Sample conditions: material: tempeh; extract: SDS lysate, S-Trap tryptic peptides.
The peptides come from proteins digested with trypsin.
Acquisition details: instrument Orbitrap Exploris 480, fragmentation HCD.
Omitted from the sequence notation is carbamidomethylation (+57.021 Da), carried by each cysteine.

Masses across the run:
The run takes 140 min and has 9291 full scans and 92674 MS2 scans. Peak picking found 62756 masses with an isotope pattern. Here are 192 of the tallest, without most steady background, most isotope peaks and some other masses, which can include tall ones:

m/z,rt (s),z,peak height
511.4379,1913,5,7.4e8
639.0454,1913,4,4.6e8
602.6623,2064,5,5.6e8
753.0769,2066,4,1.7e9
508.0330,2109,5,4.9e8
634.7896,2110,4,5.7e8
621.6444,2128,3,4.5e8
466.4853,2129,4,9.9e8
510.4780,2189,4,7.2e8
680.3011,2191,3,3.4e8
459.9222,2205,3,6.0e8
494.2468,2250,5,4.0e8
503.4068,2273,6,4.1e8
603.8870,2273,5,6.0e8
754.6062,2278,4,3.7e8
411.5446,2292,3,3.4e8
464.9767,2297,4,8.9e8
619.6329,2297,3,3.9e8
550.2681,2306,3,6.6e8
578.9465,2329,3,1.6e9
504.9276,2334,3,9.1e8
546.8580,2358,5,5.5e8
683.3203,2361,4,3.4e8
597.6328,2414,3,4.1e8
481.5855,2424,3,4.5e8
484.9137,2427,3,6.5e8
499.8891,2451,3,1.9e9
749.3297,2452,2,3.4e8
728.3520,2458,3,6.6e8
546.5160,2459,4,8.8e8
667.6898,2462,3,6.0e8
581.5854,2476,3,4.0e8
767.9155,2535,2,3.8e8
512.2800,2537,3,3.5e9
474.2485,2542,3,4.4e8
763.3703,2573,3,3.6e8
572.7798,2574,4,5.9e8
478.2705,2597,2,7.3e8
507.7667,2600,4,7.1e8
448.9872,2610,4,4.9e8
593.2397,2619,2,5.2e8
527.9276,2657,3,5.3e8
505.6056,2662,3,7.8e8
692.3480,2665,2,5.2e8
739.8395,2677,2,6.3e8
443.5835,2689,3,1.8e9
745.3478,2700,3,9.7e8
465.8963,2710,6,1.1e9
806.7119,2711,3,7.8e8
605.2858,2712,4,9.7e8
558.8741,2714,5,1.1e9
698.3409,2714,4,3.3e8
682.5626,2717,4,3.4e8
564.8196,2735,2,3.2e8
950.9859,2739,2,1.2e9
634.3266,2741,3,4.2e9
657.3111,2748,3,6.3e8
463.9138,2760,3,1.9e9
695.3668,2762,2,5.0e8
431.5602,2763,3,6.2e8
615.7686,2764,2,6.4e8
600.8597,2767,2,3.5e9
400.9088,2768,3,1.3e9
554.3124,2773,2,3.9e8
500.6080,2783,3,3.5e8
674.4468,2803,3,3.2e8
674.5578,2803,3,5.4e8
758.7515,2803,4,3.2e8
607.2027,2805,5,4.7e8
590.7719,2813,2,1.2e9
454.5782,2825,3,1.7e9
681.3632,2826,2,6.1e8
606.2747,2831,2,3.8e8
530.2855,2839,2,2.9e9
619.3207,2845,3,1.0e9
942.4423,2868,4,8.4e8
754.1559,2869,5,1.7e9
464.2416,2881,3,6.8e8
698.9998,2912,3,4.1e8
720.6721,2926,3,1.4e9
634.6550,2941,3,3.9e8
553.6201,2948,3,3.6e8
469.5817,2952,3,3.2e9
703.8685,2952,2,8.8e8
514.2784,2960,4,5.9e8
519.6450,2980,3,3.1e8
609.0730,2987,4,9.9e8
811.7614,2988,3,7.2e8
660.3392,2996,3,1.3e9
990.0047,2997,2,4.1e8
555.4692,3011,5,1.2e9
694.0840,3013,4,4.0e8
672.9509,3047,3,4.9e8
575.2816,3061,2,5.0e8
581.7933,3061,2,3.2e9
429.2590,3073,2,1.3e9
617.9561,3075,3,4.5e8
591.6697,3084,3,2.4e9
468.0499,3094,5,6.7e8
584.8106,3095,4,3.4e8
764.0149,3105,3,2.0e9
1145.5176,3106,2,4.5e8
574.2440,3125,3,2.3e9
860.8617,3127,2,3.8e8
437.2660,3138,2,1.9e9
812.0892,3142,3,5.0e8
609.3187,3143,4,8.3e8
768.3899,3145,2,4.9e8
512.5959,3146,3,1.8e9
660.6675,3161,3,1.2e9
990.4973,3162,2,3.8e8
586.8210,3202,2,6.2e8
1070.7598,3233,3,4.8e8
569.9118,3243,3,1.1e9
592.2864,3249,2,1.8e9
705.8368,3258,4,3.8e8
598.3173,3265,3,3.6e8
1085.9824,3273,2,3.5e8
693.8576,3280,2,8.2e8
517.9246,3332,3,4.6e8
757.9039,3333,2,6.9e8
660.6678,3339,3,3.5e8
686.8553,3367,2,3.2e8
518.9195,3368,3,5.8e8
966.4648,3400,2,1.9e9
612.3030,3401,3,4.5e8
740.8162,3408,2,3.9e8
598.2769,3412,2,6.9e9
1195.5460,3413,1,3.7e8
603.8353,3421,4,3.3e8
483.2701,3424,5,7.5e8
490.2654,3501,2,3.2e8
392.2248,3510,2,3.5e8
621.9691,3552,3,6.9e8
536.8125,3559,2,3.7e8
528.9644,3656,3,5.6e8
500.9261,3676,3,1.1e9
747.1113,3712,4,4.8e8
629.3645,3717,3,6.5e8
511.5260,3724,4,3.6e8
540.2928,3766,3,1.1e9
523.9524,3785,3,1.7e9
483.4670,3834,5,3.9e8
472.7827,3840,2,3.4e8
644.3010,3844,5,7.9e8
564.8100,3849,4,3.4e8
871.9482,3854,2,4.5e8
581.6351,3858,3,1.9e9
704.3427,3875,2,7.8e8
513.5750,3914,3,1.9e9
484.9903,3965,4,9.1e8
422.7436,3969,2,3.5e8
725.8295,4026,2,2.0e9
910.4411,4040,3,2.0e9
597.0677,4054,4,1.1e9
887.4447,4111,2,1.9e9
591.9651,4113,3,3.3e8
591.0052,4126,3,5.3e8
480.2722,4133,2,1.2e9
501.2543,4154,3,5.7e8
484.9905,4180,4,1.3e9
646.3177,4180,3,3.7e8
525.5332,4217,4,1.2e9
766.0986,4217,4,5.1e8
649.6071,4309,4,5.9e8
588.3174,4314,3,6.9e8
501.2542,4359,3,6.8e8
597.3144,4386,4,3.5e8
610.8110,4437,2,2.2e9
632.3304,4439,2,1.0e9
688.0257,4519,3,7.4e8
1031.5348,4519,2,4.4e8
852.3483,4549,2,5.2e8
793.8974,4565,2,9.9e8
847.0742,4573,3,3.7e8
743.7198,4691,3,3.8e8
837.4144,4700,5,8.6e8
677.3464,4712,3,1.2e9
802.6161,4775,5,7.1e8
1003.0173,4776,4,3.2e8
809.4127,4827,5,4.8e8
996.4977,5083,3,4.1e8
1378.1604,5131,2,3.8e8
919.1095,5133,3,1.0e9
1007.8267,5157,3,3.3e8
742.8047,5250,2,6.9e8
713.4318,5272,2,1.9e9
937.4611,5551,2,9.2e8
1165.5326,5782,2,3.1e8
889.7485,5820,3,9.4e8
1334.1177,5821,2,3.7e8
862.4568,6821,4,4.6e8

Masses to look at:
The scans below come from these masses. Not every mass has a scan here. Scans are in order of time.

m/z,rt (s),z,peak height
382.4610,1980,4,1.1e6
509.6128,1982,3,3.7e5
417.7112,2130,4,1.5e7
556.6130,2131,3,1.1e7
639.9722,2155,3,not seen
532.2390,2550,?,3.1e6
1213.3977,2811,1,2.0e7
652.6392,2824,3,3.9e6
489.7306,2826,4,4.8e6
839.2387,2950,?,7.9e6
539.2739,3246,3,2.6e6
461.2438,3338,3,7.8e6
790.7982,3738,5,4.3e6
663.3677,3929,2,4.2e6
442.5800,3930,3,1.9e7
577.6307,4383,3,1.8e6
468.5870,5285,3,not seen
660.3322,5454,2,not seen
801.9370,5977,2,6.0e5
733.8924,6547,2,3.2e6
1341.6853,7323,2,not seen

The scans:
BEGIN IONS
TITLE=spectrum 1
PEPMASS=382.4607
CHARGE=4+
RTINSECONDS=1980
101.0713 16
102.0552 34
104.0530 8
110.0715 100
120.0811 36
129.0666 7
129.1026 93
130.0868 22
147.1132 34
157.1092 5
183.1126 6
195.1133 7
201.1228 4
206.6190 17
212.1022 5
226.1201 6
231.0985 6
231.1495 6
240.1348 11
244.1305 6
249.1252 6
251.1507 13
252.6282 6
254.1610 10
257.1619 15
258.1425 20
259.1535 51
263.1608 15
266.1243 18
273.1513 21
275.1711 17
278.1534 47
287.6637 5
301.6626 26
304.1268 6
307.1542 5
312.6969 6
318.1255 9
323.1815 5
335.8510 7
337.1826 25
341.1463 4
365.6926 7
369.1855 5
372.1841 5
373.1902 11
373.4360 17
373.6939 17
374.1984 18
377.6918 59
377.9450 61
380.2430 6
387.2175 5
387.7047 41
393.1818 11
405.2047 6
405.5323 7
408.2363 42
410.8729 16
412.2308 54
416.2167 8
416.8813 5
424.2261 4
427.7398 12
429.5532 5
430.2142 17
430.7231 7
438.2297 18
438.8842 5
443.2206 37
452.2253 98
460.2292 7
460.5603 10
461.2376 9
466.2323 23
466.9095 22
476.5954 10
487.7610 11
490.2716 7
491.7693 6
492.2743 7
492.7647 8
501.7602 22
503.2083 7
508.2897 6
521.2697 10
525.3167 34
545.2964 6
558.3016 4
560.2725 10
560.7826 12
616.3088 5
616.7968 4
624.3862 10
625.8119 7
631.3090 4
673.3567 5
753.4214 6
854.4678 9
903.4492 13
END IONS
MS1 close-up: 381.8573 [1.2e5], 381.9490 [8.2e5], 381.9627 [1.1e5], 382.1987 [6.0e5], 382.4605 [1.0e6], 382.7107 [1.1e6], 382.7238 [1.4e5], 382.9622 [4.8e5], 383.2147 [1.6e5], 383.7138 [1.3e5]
Top candidate: RPPGHGATEVLHQK
Probability: 99%
Annotation: imm(Q) 101.0713; imm(E) 102.0552; imm(H) 110.0715; int. GA 129.0666; y1-H2O+ 129.1026; y1-NH3+ 130.0868; y1+ 147.1132; int. PP 195.1133; y3++ 206.6190; int. TE 231.0985; int. LH 251.1507; b2+ 254.1610; y2-H2O+ 257.1619; y2-NH3+ 258.1425; y4++ 263.1608; int. HQ 266.1243; b5++ 273.1513; y2+ 275.1711; b6++ 301.6626; y5++ 312.6969; b7++ 337.1826; a4+ 380.2430; b8++ 387.7047; b4+ 408.2363; y3+ 412.2308; y7++ 427.7398; b9-H2O++ 443.2206; b9++ 452.2253; y9++ 491.7693; y9++ iso1 492.2743; b10++ 501.7602; y4-NH3+ 508.2897; y4+ 525.3167; b5+ 545.2964; b11++ 558.3016; y5+ 624.3862; b7+ 673.3567; y6+ 753.4214; y7+ 854.4678; b9+ 903.4492

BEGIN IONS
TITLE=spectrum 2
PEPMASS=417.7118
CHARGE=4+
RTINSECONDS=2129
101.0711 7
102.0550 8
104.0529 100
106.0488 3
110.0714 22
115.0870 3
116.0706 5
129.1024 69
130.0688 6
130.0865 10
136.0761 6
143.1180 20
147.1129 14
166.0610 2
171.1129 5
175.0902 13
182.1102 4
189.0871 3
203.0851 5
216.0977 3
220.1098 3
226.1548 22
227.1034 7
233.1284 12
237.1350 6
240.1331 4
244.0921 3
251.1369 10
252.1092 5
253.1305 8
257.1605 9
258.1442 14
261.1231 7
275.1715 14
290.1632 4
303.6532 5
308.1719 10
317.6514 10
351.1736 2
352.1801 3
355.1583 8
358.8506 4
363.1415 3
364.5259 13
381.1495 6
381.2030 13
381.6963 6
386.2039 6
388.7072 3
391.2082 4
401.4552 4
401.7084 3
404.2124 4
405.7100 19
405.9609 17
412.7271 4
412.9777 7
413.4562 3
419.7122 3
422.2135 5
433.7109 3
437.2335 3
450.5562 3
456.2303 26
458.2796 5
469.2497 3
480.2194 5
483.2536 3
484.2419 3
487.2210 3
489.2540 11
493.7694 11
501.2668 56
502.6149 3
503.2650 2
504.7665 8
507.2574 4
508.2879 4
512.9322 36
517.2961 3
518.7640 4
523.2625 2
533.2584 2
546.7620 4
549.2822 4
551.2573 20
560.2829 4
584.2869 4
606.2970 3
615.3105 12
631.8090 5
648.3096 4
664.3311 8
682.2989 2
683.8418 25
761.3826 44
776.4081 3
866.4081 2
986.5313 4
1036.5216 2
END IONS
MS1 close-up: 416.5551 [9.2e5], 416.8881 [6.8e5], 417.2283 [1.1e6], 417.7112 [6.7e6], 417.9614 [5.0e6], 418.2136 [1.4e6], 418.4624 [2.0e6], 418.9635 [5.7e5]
Top candidate: MAVHNEPKPYQEPK
Probability: 75%
Annotation: imm(Q) 101.0711; imm(E) 102.0550; imm(M) 104.0529; imm(H) 110.0714; y1-H2O+ 129.1024; y1-NH3+ 130.0865; imm(Y) 136.0761; int. AV-CO 143.1180; y1+ 147.1129; int. AV 171.1129; a2+ 175.0902; b2+ 203.0851; int. NE-CO 216.0977; b4++ 220.1098; y2-H2O+ 226.1548; int. EP 227.1034; int. PY-CO 233.1284; int. VH 237.1350; int. NE 244.0921; y4++ 251.1369; int. HN 252.1092; int. PY 261.1231; int. AVH 308.1719; int. HNE-H2O 363.1415; int. HNE 381.1495; precursor-NH3++++ 413.4562; int. AVHN 422.2135; y11+++ 456.2303; int. VHNE 480.2194; y4-H2O+ 483.2536; y4-NH3+ 484.2419; y12+++ 489.2540; y8++ 493.7694; y4+ 501.2668; y13+++ 512.9322; y9-H2O++ 549.2822; b10++ 584.2869; y10++ 615.3105; b11++ 648.3096; y5+ 664.3311; b6+ 682.2989; y11++ 683.8418; y6+ 761.3826; y8+ 986.5313

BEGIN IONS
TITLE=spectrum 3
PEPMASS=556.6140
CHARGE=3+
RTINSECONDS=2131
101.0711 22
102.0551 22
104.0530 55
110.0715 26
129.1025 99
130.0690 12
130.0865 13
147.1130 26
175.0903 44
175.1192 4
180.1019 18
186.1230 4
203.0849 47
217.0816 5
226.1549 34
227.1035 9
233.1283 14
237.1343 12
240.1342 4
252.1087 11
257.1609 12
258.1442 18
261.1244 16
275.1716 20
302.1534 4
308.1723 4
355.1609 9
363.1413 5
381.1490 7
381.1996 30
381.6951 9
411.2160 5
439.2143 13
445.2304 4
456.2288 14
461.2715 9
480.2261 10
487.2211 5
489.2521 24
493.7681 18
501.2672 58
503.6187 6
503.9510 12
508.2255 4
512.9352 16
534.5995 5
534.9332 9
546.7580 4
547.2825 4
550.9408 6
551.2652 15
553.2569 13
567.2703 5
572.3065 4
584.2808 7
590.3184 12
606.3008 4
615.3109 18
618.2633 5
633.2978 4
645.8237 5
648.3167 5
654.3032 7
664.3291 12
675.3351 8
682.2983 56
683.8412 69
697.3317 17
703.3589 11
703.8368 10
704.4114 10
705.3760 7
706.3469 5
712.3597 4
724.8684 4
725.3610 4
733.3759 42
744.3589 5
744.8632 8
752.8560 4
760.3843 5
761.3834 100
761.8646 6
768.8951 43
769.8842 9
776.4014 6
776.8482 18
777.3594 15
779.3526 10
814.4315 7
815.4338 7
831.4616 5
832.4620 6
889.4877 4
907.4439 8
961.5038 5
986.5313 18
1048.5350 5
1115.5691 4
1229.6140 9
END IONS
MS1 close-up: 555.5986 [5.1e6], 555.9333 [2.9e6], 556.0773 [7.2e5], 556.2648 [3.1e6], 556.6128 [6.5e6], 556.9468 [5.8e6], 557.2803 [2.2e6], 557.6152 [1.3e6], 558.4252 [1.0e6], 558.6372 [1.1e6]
Top candidate: MAVHNEPKPYQEPK
Probability: 75%
Annotation: imm(Q) 101.0711; imm(E) 102.0551; imm(M) 104.0530; imm(H) 110.0715; y1-H2O+ 129.1025; y1-NH3+ 130.0865; y1+ 147.1130; a2+ 175.0903; b2+ 203.0849; y2-H2O+ 226.1549; int. EP 227.1035; int. PY-CO 233.1283; int. VH 237.1343; int. HN 252.1087; int. PY 261.1244; b3+ 302.1534; int. AVH 308.1723; int. QEP 355.1609; int. HNE-H2O 363.1413; int. HNE 381.1490; y6++ 381.1996; a4+ 411.2160; b4+ 439.2143; y11+++ 456.2288; y12+++ 489.2521; y8++ 493.7681; y4+ 501.2672; y13+++ 512.9352; precursor-NH3+++ 550.9408; b5+ 553.2569; b10++ 584.2808; y10-H2O++ 606.3008; y10++ 615.3109; b11++ 648.3167; a6+ 654.3032; y5+ 664.3291; y11-NH3++ 675.3351; b6+ 682.2983; y11++ 683.8412; b12-H2O++ 703.8368; y12-NH3++ 724.8684; y12++ 733.3759; y6-NH3+ 744.3589; b13-NH3++ 752.8560; y13-NH3++ 760.3843; y6+ 761.3834; y13++ 768.8951; b7+ 779.3526; y7+ 889.4877; b8+ 907.4439; y8+ 986.5313; y9+ 1115.5691; y10+ 1229.6140

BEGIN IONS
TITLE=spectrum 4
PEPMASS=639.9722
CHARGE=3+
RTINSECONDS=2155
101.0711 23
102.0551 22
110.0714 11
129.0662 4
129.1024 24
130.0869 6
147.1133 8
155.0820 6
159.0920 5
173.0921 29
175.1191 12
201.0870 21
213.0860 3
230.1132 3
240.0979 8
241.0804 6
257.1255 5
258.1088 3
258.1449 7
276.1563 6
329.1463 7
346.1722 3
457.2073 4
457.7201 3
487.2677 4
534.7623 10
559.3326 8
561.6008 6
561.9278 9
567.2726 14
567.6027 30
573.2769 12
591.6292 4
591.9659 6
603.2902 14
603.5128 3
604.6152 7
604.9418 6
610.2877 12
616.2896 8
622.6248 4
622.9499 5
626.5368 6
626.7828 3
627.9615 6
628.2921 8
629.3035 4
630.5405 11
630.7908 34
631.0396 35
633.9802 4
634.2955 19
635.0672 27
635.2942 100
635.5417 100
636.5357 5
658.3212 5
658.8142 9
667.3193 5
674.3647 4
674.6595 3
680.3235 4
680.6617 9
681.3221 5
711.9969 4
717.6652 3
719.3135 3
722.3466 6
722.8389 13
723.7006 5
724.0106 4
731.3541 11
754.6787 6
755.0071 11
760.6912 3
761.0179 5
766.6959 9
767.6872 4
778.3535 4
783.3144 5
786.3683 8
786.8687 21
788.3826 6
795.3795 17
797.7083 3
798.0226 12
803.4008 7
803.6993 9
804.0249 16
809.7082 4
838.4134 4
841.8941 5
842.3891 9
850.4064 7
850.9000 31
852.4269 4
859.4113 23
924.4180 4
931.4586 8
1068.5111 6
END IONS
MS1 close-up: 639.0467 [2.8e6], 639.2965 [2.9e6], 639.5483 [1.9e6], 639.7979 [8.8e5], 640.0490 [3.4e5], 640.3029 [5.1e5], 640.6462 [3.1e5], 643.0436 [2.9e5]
Top candidate: AEQQQQHHQEDQQKR
Probability: 99%
Annotation: imm(Q) 101.0711; imm(E) 102.0551; imm(H) 110.0714; a2+ 173.0921; y1+ 175.1191; b2+ 201.0870; b3+ 329.1463; b4+ 457.2073; y7-NH3++ 457.7201; y8++ 534.7623; y4+ 559.3326; y13+++ 573.2769; y9++ 603.2902; y14+++ 616.2896; precursor-NH3+++ 634.2955; y10-H2O++ 658.3212; y10-NH3++ 658.8142; y10++ 667.3193; y5+ 674.3647; y11-H2O++ 722.3466; y11-NH3++ 722.8389; y11++ 731.3541; y6-NH3+ 786.3683; y12-NH3++ 786.8687; y12++ 795.3795; y6+ 803.4008; y13-H2O++ 850.4064; y13-NH3++ 850.9000; y13++ 859.4113; y7+ 931.4586; y8+ 1068.5111

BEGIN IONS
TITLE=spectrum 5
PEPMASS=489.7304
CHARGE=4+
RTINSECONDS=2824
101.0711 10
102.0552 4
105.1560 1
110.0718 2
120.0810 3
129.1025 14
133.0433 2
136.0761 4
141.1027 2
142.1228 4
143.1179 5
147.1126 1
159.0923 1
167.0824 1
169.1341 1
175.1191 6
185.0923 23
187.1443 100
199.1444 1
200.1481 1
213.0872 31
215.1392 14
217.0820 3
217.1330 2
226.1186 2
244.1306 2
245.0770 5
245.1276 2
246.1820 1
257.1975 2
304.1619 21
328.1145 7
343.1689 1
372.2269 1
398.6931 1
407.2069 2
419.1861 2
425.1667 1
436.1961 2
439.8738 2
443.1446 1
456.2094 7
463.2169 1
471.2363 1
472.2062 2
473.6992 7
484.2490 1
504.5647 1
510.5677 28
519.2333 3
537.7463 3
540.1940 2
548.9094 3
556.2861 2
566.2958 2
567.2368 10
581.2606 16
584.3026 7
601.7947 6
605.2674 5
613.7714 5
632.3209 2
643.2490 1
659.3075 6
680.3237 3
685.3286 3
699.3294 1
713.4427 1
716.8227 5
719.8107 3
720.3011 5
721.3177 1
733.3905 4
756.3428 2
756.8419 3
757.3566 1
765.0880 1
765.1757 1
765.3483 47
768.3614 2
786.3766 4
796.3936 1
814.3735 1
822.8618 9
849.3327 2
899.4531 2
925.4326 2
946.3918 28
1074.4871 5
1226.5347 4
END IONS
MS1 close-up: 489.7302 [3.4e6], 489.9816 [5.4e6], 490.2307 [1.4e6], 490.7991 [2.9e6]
Top candidate: TIPDPDDKKPEDWDER
Probability: 99%
Annotation: imm(E) 102.0552; imm(W) 159.0923; y1+ 175.1191; int. PD-CO 185.0923; a2+ 187.1443; int. PD 213.0872; b2+ 215.1392; int. ED-CO 217.0820; int. DK 244.1306; int. ED 245.0770; int. KK 257.1975; y2+ 304.1619; int. DPD 328.1145; int. DKK 372.2269; y3+ 419.1861; int. PDPD 425.1667; y14++++ 436.1961; y10+++ 439.8738; int. DPDD 443.1446; int. PDDK 456.2094; y7++ 473.6992; y12+++ 510.5677; y8++ 537.7463; int. PDPDD 540.1940; y13+++ 548.9094; y14+++ 581.2606; int. PDDKK 584.3026; y9++ 601.7947; y4+ 605.2674; y10++ 659.3075; y11++ 716.8227; y5+ 720.3011; y12-H2O++ 756.3428; y12-NH3++ 756.8419; y12++ 765.3483; y13++ 822.8618; y6+ 849.3327; y7+ 946.3918; y8+ 1074.4871
Likely also present: RNGIDETICTMR, 3+, precursor 489.23. Ions: y3+ 407.2069; b5+ 556.2861; y4+ 567.2368; y5+ 680.3237; b6+ 685.3286; b7+ 786.3766; b8+ 899.4531

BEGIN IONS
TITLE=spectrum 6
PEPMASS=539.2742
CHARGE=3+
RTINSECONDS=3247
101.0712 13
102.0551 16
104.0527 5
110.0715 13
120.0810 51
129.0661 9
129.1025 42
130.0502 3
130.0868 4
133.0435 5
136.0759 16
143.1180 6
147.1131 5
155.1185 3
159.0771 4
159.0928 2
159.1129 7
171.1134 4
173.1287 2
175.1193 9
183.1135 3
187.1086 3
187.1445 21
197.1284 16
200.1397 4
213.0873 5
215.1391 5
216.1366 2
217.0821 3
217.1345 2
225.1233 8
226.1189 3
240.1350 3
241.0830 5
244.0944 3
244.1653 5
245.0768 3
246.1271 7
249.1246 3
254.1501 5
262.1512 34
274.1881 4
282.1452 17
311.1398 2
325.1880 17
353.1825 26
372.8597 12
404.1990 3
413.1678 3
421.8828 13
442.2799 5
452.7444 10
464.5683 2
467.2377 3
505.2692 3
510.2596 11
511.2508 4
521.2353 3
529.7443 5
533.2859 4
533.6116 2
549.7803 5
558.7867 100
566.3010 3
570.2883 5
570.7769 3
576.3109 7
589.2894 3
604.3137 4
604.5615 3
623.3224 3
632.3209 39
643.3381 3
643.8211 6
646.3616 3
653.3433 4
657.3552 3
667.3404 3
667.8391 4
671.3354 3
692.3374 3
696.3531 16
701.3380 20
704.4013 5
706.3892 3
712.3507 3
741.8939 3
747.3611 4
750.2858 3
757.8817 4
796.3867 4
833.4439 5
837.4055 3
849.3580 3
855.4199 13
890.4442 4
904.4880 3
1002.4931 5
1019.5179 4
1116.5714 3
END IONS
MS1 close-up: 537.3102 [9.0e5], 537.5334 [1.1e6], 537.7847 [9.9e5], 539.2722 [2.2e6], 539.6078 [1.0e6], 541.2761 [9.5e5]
Top candidate: [Gln->pyro-Glu]-QIGAFPDAEKAKDSR
Probability: 99%
Annotation: imm(Q) 101.0712; imm(E) 102.0551; imm(F) 120.0810; int. GA 129.0661; int. IG-CO 143.1180; int. IG 171.1134; y1+ 175.1193; a2+ 197.1284; int. KA 200.1397; int. PD 213.0873; b2+ 225.1233; a3+ 254.1501; y2+ 262.1512; b3+ 282.1452; a4+ 325.1880; b4+ 353.1825; int. PDAE 413.1678; y8++ 452.7444; y13+++ 464.5683; y4+ 505.2692; y9++ 510.2596; y10-H2O++ 549.7803; y10++ 558.7867; y5+ 576.3109; y11++ 632.3209; y12++ 667.8391; y13++ 696.3531; y6+ 704.4013; b14-H2O++ 712.3507; y7+ 833.4439; y8+ 904.4880; y9-NH3+ 1002.4931; y9+ 1019.5179; y10+ 1116.5714

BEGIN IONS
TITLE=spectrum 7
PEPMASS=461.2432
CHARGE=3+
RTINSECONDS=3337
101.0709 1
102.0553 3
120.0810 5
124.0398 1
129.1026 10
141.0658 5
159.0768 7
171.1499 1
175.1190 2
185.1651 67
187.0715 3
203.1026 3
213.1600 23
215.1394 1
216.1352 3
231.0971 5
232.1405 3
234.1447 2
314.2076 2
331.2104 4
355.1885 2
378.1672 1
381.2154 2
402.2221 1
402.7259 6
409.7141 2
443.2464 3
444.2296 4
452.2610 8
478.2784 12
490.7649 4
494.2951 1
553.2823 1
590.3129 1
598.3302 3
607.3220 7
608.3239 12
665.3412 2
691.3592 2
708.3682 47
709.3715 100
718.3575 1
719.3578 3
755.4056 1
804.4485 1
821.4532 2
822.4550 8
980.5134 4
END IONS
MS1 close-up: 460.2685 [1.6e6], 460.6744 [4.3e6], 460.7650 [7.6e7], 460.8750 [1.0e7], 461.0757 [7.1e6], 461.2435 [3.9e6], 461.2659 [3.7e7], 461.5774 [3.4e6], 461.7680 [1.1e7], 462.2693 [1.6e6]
Top candidate: GESKPQFNIFSK
Probability: 90%
Annotation: imm(Q) 101.0709; imm(E) 102.0553; imm(F) 120.0810; y1-H2O+ 129.1026; a2+ 159.0768; b2+ 187.0715; y2-H2O+ 216.1352; y2+ 234.1447; y3+ 381.2154; y8++ 490.7649; y4+ 494.2951; y10++ 598.3302; precursor++ 691.3592; y6+ 755.4056; y8+ 980.5134

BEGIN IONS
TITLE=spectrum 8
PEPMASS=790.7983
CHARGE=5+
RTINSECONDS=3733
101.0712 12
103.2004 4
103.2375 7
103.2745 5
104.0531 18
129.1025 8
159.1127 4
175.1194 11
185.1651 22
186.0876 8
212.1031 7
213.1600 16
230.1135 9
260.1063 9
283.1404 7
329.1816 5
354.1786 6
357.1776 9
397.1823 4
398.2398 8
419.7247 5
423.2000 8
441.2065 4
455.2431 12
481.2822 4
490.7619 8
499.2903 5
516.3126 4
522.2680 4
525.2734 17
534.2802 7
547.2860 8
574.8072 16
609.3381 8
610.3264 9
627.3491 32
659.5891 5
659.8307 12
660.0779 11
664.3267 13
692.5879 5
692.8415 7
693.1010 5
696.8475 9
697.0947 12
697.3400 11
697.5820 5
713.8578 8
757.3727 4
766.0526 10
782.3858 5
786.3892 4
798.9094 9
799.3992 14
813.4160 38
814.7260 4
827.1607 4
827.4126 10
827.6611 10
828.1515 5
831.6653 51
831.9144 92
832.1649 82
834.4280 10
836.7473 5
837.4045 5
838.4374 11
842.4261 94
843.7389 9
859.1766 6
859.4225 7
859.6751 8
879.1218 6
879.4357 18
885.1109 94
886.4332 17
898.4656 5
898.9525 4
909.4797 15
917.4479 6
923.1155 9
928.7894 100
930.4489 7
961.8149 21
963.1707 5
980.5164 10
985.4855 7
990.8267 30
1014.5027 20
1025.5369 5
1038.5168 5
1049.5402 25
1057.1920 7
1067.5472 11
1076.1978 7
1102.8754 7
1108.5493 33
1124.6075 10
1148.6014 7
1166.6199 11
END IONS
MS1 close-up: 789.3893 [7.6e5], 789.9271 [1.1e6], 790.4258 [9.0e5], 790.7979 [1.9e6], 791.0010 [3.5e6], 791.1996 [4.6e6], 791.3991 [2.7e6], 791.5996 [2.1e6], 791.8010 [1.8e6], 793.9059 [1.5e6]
Top candidate: VLGQTQPGGAASVMQSAATRNEQAGLVGHRDVTDVTGDR
Probability: 99%
Annotation: imm(Q) 101.0712; imm(M) 104.0531; y1+ 175.1194; a2+ 185.1651; int. GQ 186.0876; int. PGG 212.1031; b2+ 213.1600; int. QT 230.1135; int. MQ 260.1063; int. QPG 283.1404; int. AASV 329.1816; int. PGGAA 354.1786; b4+ 398.2398; y8-NH3++ 423.2000; b5-H2O+ 481.2822; b5+ 499.2903; y5+ 547.2860; b6-H2O+ 609.3381; b6-NH3+ 610.3264; b6+ 627.3491; y12++ 664.3267; y13++ 713.8578; y21+++ 766.0526; y15++ 798.9094; y23+++ 813.4160; y16++ 834.4280; b9+ 838.4374; y24+++ 842.4261; y25+++ 885.1109; y17++ 898.4656; b10+ 909.4797; y26+++ 928.7894; y27+++ 961.8149; b11+ 980.5164; y28+++ 990.8267; y29+++ 1014.5027; b12-H2O+ 1049.5402; y31+++ 1057.1920; b12+ 1067.5472; y32+++ 1076.1978; y33+++ 1108.5493; b13-H2O+ 1148.6014; b13+ 1166.6199

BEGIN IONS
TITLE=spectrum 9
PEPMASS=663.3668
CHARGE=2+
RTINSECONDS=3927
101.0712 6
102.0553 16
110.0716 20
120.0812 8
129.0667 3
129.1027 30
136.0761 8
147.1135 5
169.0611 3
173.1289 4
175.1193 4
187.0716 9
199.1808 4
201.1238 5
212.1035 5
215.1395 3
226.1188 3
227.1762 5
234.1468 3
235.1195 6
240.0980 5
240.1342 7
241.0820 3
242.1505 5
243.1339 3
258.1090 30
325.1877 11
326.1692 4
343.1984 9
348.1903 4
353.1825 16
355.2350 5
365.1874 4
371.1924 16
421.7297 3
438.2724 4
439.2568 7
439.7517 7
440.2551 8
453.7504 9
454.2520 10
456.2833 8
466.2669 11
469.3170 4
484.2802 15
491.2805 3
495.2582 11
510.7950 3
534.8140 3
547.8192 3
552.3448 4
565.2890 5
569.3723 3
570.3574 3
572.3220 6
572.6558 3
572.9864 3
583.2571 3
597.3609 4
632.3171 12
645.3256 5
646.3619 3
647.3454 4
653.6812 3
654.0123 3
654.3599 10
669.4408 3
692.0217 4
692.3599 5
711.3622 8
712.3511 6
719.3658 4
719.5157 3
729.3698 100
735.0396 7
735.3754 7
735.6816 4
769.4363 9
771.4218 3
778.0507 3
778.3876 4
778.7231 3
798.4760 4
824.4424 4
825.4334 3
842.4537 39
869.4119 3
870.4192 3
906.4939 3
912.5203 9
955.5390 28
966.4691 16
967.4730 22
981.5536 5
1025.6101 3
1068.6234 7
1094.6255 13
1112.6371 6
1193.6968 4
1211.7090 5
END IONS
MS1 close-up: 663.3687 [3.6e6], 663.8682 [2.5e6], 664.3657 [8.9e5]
Top candidate: EGALLLPHFNSK
Probability: 99%
Annotation: int. GA-CO 101.0712; a1+ 102.0553; imm(H) 110.0716; imm(F) 120.0812; int. GA 129.0667; y1-H2O+ 129.1027; y1+ 147.1135; b2-H2O+ 169.0611; b2+ 187.0716; int. LL-CO 199.1808; int. LL 227.1762; y2+ 234.1468; int. PH 235.1195; b3-H2O+ 240.0980; int. GAL 242.1505; b3+ 258.1090; a4+ 343.1984; y3+ 348.1903; b4-H2O+ 353.1825; int. GALL 355.2350; y6++ 365.1874; b4+ 371.1924; y7++ 421.7297; a5+ 456.2833; b5-H2O+ 466.2669; b5+ 484.2802; y4+ 495.2582; y9++ 534.8140; b6+ 597.3609; y5+ 632.3171; precursor-H2O++ 654.3599; y6-H2O+ 711.3622; y6-NH3+ 712.3511; y6+ 729.3698; y7-H2O+ 824.4424; y7-NH3+ 825.4334; y7+ 842.4537; y8+ 955.5390; y9+ 1068.6234

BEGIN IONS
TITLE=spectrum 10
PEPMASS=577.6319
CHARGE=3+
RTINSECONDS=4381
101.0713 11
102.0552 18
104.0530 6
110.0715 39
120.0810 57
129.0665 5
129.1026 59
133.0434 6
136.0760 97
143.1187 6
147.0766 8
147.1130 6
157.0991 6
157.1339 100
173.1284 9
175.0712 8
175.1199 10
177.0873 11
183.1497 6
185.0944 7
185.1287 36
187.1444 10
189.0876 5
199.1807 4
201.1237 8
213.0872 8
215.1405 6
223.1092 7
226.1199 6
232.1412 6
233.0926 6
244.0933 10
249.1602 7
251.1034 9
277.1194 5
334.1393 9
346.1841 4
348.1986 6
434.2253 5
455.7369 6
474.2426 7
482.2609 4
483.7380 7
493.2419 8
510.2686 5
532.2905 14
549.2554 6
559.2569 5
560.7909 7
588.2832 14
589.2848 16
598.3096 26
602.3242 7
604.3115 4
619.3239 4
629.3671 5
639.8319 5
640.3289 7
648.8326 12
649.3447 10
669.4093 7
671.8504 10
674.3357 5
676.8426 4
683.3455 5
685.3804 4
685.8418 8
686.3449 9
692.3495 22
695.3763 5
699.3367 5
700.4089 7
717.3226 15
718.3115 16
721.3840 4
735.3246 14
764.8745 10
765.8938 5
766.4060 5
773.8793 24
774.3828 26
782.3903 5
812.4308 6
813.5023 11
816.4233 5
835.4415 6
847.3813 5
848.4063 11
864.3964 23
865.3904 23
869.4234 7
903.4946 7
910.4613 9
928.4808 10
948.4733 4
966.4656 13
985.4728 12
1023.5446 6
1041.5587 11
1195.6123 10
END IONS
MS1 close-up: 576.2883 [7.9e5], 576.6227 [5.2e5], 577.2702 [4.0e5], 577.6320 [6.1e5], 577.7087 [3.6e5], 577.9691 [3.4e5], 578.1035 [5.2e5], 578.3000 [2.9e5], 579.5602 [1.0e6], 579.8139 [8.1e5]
Top candidate: ALYSTPIHIWDKETG
Probability: 99%
Annotation: imm(E) 102.0552; imm(H) 110.0715; imm(Y) 136.0760; a2+ 157.1339; y2+ 177.0873; b2+ 185.1287; int. ST 189.0876; int. YS-CO 223.1092; int. YS-H2O 233.0926; int. YS 251.1034; y4+ 434.2253; y8++ 493.2419; y5+ 549.2554; y10++ 598.3096; y11-H2O++ 639.8319; b11-H2O++ 640.3289; y11++ 648.8326; y12-H2O++ 683.3455; y12++ 692.3495; y6-H2O+ 717.3226; y6-NH3+ 718.3115; y6+ 735.3246; y13-H2O++ 764.8745; y13++ 773.8793; y13++ iso1 774.3828; y8+ 985.4728; y10+ 1195.6123

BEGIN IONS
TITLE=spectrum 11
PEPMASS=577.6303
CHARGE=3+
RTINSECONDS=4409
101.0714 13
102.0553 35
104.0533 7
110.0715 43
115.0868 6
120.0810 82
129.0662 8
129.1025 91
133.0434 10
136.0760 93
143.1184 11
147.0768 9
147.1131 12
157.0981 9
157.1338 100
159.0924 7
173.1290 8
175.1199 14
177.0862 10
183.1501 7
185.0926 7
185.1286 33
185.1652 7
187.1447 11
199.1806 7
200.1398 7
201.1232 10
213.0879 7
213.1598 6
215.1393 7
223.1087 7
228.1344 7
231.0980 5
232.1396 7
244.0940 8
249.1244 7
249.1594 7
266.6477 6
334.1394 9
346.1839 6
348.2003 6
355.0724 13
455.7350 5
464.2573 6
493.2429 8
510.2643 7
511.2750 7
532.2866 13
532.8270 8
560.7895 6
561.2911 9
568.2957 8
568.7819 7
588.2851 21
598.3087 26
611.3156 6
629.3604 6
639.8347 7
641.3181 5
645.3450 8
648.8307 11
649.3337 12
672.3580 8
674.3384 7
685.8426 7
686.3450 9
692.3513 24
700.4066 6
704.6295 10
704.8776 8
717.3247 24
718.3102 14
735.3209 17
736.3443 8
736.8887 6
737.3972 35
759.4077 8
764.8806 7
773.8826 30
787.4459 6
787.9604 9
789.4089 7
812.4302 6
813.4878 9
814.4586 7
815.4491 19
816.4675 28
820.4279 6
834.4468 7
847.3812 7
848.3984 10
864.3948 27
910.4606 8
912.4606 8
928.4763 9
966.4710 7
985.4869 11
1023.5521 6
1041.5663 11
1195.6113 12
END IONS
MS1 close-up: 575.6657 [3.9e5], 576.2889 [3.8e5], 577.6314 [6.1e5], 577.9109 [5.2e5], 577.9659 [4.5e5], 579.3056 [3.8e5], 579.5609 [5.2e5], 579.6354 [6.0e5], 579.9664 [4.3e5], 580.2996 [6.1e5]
The same precursor as scan 10 and at about the same time. Shared peaks include scan 10's y6+, y8+, y8++, y10+, y10++, y11++, y12++ and y13++.
Top candidate: ALYSTPIHIWDKETG
Probability: 99%
Annotation: imm(E) 102.0553; imm(H) 110.0715; imm(Y) 136.0760; a2+ 157.1338; imm(W) 159.0924; y2+ 177.0862; b2+ 185.1286; int. PIH 348.2003; y8++ 493.2429; y10++ 598.3087; y11-H2O++ 639.8347; y11++ 648.8307; b11++ 649.3337; y12++ 692.3513; b12-NH3++ 704.8776; y6-H2O+ 717.3247; y6-NH3+ 718.3102; y6+ 735.3209; y13-H2O++ 764.8806; y13++ 773.8826; y7+ 848.3984; y8+ 985.4869; y10+ 1195.6113

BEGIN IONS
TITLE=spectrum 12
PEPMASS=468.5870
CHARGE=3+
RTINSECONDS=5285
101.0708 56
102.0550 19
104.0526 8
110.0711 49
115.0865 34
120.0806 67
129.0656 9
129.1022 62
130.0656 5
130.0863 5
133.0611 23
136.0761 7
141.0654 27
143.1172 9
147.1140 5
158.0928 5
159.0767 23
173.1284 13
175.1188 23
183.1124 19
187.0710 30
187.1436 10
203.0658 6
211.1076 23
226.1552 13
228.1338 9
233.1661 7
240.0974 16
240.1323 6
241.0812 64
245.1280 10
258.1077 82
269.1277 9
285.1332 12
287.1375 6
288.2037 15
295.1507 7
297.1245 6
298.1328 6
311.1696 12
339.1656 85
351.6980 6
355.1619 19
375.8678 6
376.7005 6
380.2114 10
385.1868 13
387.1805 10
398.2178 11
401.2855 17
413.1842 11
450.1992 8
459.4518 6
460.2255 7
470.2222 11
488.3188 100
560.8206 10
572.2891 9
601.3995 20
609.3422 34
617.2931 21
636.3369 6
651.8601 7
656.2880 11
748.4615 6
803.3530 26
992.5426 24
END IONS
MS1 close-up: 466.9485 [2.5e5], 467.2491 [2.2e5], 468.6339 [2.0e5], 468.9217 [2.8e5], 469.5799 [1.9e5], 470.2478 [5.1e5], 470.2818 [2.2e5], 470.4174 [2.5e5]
Top candidate: ADPKDEFLSLLR
Probability: 99%
Annotation: imm(E) 102.0550; imm(F) 120.0806; y1-NH3+ 158.0928; a2+ 159.0767; y1+ 175.1188; b2+ 187.0710; y2+ 288.2037; y3+ 401.2855; int. PKDE 470.2222; y4+ 488.3188; y9++ 560.8206; y5+ 601.3995; y10++ 609.3422; int. PKDEF 617.2931; b6+ 656.2880; y6+ 748.4615; b7+ 803.3530; y8+ 992.5426

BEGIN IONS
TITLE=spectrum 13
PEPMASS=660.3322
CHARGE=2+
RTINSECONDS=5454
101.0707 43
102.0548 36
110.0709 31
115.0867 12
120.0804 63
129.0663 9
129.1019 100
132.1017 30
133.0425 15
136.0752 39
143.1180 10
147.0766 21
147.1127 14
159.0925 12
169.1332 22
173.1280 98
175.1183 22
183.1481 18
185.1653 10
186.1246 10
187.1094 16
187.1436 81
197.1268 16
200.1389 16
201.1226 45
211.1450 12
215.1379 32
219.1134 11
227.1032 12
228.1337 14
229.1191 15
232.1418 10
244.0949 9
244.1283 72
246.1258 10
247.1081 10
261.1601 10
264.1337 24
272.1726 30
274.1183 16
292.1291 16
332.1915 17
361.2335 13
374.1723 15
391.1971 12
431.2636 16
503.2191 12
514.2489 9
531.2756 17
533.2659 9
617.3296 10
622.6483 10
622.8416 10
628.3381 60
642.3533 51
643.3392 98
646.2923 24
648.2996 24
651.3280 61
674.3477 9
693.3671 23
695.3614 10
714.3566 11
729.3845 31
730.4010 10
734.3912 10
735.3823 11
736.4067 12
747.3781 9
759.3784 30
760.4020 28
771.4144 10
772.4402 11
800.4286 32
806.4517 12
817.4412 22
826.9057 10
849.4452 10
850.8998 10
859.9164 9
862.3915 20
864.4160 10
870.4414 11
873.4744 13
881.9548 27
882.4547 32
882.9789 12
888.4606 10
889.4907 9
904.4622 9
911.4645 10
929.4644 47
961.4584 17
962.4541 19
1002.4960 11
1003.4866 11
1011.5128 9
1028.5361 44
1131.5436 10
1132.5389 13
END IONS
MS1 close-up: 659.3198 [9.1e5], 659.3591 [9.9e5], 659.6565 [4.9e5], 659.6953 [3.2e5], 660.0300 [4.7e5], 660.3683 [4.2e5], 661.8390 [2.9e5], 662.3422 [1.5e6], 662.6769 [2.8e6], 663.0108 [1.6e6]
Top candidate: QYVEATPVEAGR
Probability: 99%
Annotation: a1+ 101.0707; imm(E) 102.0548; imm(Y) 136.0752; y1+ 175.1183; y2+ 232.1418; a2+ 264.1337; b2-H2O+ 274.1183; b2+ 292.1291; b3-NH3+ 374.1723; b3+ 391.1971; b4-NH3+ 503.2191; y6+ 628.3381; precursor-H2O++ 651.3280; y7+ 729.3845; y8+ 800.4286; b8-H2O+ 870.4414; b8+ 888.4606; y9-H2O+ 911.4645; y9+ 929.4644; y10-NH3+ 1011.5128; y10+ 1028.5361

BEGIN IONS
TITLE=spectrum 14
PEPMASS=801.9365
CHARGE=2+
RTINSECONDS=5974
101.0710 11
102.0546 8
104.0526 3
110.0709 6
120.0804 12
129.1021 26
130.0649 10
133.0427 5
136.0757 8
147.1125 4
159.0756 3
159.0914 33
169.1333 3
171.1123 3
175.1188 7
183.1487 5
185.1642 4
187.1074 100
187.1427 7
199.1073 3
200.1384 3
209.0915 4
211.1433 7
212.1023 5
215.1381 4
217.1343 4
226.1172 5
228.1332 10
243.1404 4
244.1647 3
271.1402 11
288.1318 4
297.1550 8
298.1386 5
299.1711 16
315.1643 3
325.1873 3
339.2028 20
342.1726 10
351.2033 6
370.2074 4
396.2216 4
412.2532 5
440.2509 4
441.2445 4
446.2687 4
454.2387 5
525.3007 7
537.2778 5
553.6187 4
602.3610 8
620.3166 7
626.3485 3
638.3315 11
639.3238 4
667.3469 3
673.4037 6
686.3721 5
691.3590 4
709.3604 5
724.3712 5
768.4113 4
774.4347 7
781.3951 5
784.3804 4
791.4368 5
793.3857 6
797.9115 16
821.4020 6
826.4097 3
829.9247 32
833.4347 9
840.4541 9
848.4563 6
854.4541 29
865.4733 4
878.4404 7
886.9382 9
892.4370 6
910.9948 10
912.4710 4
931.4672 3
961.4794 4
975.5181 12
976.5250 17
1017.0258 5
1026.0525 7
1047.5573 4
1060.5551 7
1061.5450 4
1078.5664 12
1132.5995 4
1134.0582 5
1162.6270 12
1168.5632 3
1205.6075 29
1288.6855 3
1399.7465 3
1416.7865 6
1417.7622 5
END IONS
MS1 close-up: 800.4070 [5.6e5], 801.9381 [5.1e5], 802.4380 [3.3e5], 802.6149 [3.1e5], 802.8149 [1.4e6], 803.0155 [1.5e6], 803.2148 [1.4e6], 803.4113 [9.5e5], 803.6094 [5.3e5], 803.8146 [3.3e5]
Top candidate: VNGVAPGPVWTPIQPA
Probability: 99%
Annotation: imm(Q) 101.0710; imm(W) 159.0914; y2+ 187.1074; int. APG 226.1172; int. GVA 228.1332; a3+ 243.1404; b3+ 271.1402; y3-H2O+ 297.1550; y3-NH3+ 298.1386; y3+ 315.1643; int. GVAP 325.1873; int. PIQ 339.2028; int. PGPV 351.2033; b4+ 370.2074; int. TPIQ 440.2509; b5+ 441.2445; y5+ 525.3007; int. PGPVW 537.2778; y6+ 626.3485; int. PGPVWT 638.3315; b9+ 791.4368; y10-H2O+ 1047.5573; b11-H2O+ 1060.5551; b11-NH3+ 1061.5450; b11+ 1078.5664; y11+ 1162.6270; b13+ 1288.6855; b14-NH3+ 1399.7465

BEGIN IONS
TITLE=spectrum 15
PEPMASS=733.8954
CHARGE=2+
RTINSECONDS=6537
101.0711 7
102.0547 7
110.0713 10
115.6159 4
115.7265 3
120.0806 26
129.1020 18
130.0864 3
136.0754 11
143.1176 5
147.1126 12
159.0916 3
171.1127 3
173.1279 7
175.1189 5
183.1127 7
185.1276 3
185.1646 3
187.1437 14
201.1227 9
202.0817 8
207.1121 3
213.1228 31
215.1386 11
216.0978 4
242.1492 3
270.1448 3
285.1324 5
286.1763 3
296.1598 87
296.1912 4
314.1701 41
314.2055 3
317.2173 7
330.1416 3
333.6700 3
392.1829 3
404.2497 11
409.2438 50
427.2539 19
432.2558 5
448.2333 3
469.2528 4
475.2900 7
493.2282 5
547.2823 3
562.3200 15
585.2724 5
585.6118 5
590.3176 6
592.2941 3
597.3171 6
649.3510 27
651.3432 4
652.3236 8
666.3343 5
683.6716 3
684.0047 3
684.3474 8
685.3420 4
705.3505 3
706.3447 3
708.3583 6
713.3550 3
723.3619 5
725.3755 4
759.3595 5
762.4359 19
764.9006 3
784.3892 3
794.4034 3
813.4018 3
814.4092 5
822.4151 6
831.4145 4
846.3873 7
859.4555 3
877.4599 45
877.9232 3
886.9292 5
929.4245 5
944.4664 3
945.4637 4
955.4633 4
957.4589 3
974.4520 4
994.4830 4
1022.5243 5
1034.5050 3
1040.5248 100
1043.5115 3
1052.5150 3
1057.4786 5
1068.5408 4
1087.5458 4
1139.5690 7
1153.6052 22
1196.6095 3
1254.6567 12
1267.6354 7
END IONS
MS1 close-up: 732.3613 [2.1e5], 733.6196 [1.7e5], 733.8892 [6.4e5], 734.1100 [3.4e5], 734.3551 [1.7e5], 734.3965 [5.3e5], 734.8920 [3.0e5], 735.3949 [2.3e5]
Top candidate: [Acetyl]-AVTLYDLSSASGLK
Probability: 99%
Annotation: y1-H2O+ 129.1020; y1-NH3+ 130.0864; imm(Y) 136.0754; int. GL-CO 143.1176; y1+ 147.1126; int. GL 171.1127; int. VT-CO 173.1279; int. VT-H2O 183.1127; a2+ 185.1276; int. TL-CO 187.1437; int. VT 201.1227; b2+ 213.1228; int. TL 215.1386; int. ASG 216.0978; a3+ 286.1763; b3-H2O+ 296.1598; b3+ 314.1701; int. VTL 314.2055; y3+ 317.2173; int. LYD 392.1829; y4+ 404.2497; b4-H2O+ 409.2438; b4+ 427.2539; y5+ 475.2900; int. TLYD 493.2282; y6+ 562.3200; b5+ 590.3176; y7+ 649.3510; b6+ 705.3505; precursor-NH3++ 725.3755; y8+ 762.4359; y9-H2O+ 859.4555; y9+ 877.4599; y10-H2O+ 1022.5243; y10+ 1040.5248; y11+ 1153.6052; y12+ 1254.6567
Likely also present: HFLAQSFNTNEDIAEKLQSPDDERK, 4+, precursor 733.86. Ions: b2+ 285.1324; y3+ 432.2558; b4+ 469.2528; y4+ 547.2823; b5+ 597.3171; b6+ 684.3474; y6+ 759.3595; b7+ 831.4145; y8+ 974.4520

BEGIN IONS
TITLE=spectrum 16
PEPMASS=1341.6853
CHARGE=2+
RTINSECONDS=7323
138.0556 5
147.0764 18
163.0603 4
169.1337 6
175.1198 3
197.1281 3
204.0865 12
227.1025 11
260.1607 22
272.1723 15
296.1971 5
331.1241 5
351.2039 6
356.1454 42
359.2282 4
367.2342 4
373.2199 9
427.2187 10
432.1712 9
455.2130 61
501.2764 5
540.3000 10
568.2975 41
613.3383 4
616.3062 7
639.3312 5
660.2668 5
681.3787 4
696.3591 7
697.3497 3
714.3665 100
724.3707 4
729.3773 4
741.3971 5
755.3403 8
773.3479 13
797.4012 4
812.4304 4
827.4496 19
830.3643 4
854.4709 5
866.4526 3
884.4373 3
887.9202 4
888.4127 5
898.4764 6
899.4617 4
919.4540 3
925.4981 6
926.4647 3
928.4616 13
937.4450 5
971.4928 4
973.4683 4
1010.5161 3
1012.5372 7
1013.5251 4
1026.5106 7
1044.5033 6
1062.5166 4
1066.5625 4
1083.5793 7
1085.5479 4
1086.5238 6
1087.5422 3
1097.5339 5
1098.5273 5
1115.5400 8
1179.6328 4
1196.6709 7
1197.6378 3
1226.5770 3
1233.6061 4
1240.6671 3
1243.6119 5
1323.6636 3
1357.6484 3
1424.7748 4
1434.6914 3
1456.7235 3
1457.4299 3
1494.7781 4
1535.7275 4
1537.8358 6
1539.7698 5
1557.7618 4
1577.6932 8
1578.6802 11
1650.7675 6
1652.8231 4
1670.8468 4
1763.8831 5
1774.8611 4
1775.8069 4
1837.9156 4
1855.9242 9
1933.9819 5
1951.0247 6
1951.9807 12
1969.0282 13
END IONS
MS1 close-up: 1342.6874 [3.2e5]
Top candidate: TNDTPMIGTLAGANSLLNALPEEVIQ
Probability: 99%
Annotation: y1+ 147.0764; int. PE 227.1025; y2+ 260.1607; b3+ 331.1241; int. PEE 356.1454; y3+ 359.2282; b4+ 432.1712; int. PEEV 455.2130; int. PEEVI 568.2975; int. PMIGTL 613.3383; b6+ 660.2668; y6-H2O+ 696.3591; y6-NH3+ 697.3497; y6+ 714.3665; b7-H2O+ 755.3403; b7+ 773.3479; y7+ 827.4496; b8+ 830.3643; y8+ 898.4764; y9+ 1012.5372; b10+ 1044.5033; a11+ 1087.5422; b11-H2O+ 1097.5339; b11-NH3+ 1098.5273; b11+ 1115.5400; b13-NH3+ 1226.5770; b13+ 1243.6119; b14+ 1357.6484; b16-H2O+ 1539.7698; b16+ 1557.7618; b17-H2O+ 1652.8231; b17+ 1670.8468; b19-H2O+ 1837.9156; b19+ 1855.9242; b20-H2O+ 1951.0247; b20-NH3+ 1951.9807; b20+ 1969.0282

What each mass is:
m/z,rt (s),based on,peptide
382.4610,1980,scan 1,RPPGHGATEVLHQK
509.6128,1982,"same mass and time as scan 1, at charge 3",RPPGHGATEVLHQK
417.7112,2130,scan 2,MAVHNEPKPYQEPK (uncertain)
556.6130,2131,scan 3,MAVHNEPKPYQEPK (uncertain)
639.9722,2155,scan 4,AEQQQQHHQEDQQKR
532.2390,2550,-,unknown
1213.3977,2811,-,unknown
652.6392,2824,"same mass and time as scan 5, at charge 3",TIPDPDDKKPEDWDER
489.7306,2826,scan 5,TIPDPDDKKPEDWDER
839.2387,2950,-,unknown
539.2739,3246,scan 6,[Gln->pyro-Glu]-QIGAFPDAEKAKDSR
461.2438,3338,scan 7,GESKPQFNIFSK
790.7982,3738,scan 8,VLGQTQPGGAASVMQSAATRNEQAGLVGHRDVTDVTGDR
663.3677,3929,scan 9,EGALLLPHFNSK
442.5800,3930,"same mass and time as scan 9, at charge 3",EGALLLPHFNSK
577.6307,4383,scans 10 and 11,ALYSTPIHIWDKETG
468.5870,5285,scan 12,ADPKDEFLSLLR
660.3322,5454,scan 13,QYVEATPVEAGR
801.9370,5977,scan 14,VNGVAPGPVWTPIQPA
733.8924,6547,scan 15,[Acetyl]-AVTLYDLSSASGLK
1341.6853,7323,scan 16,TNDTPMIGTLAGANSLLNALPEEVIQ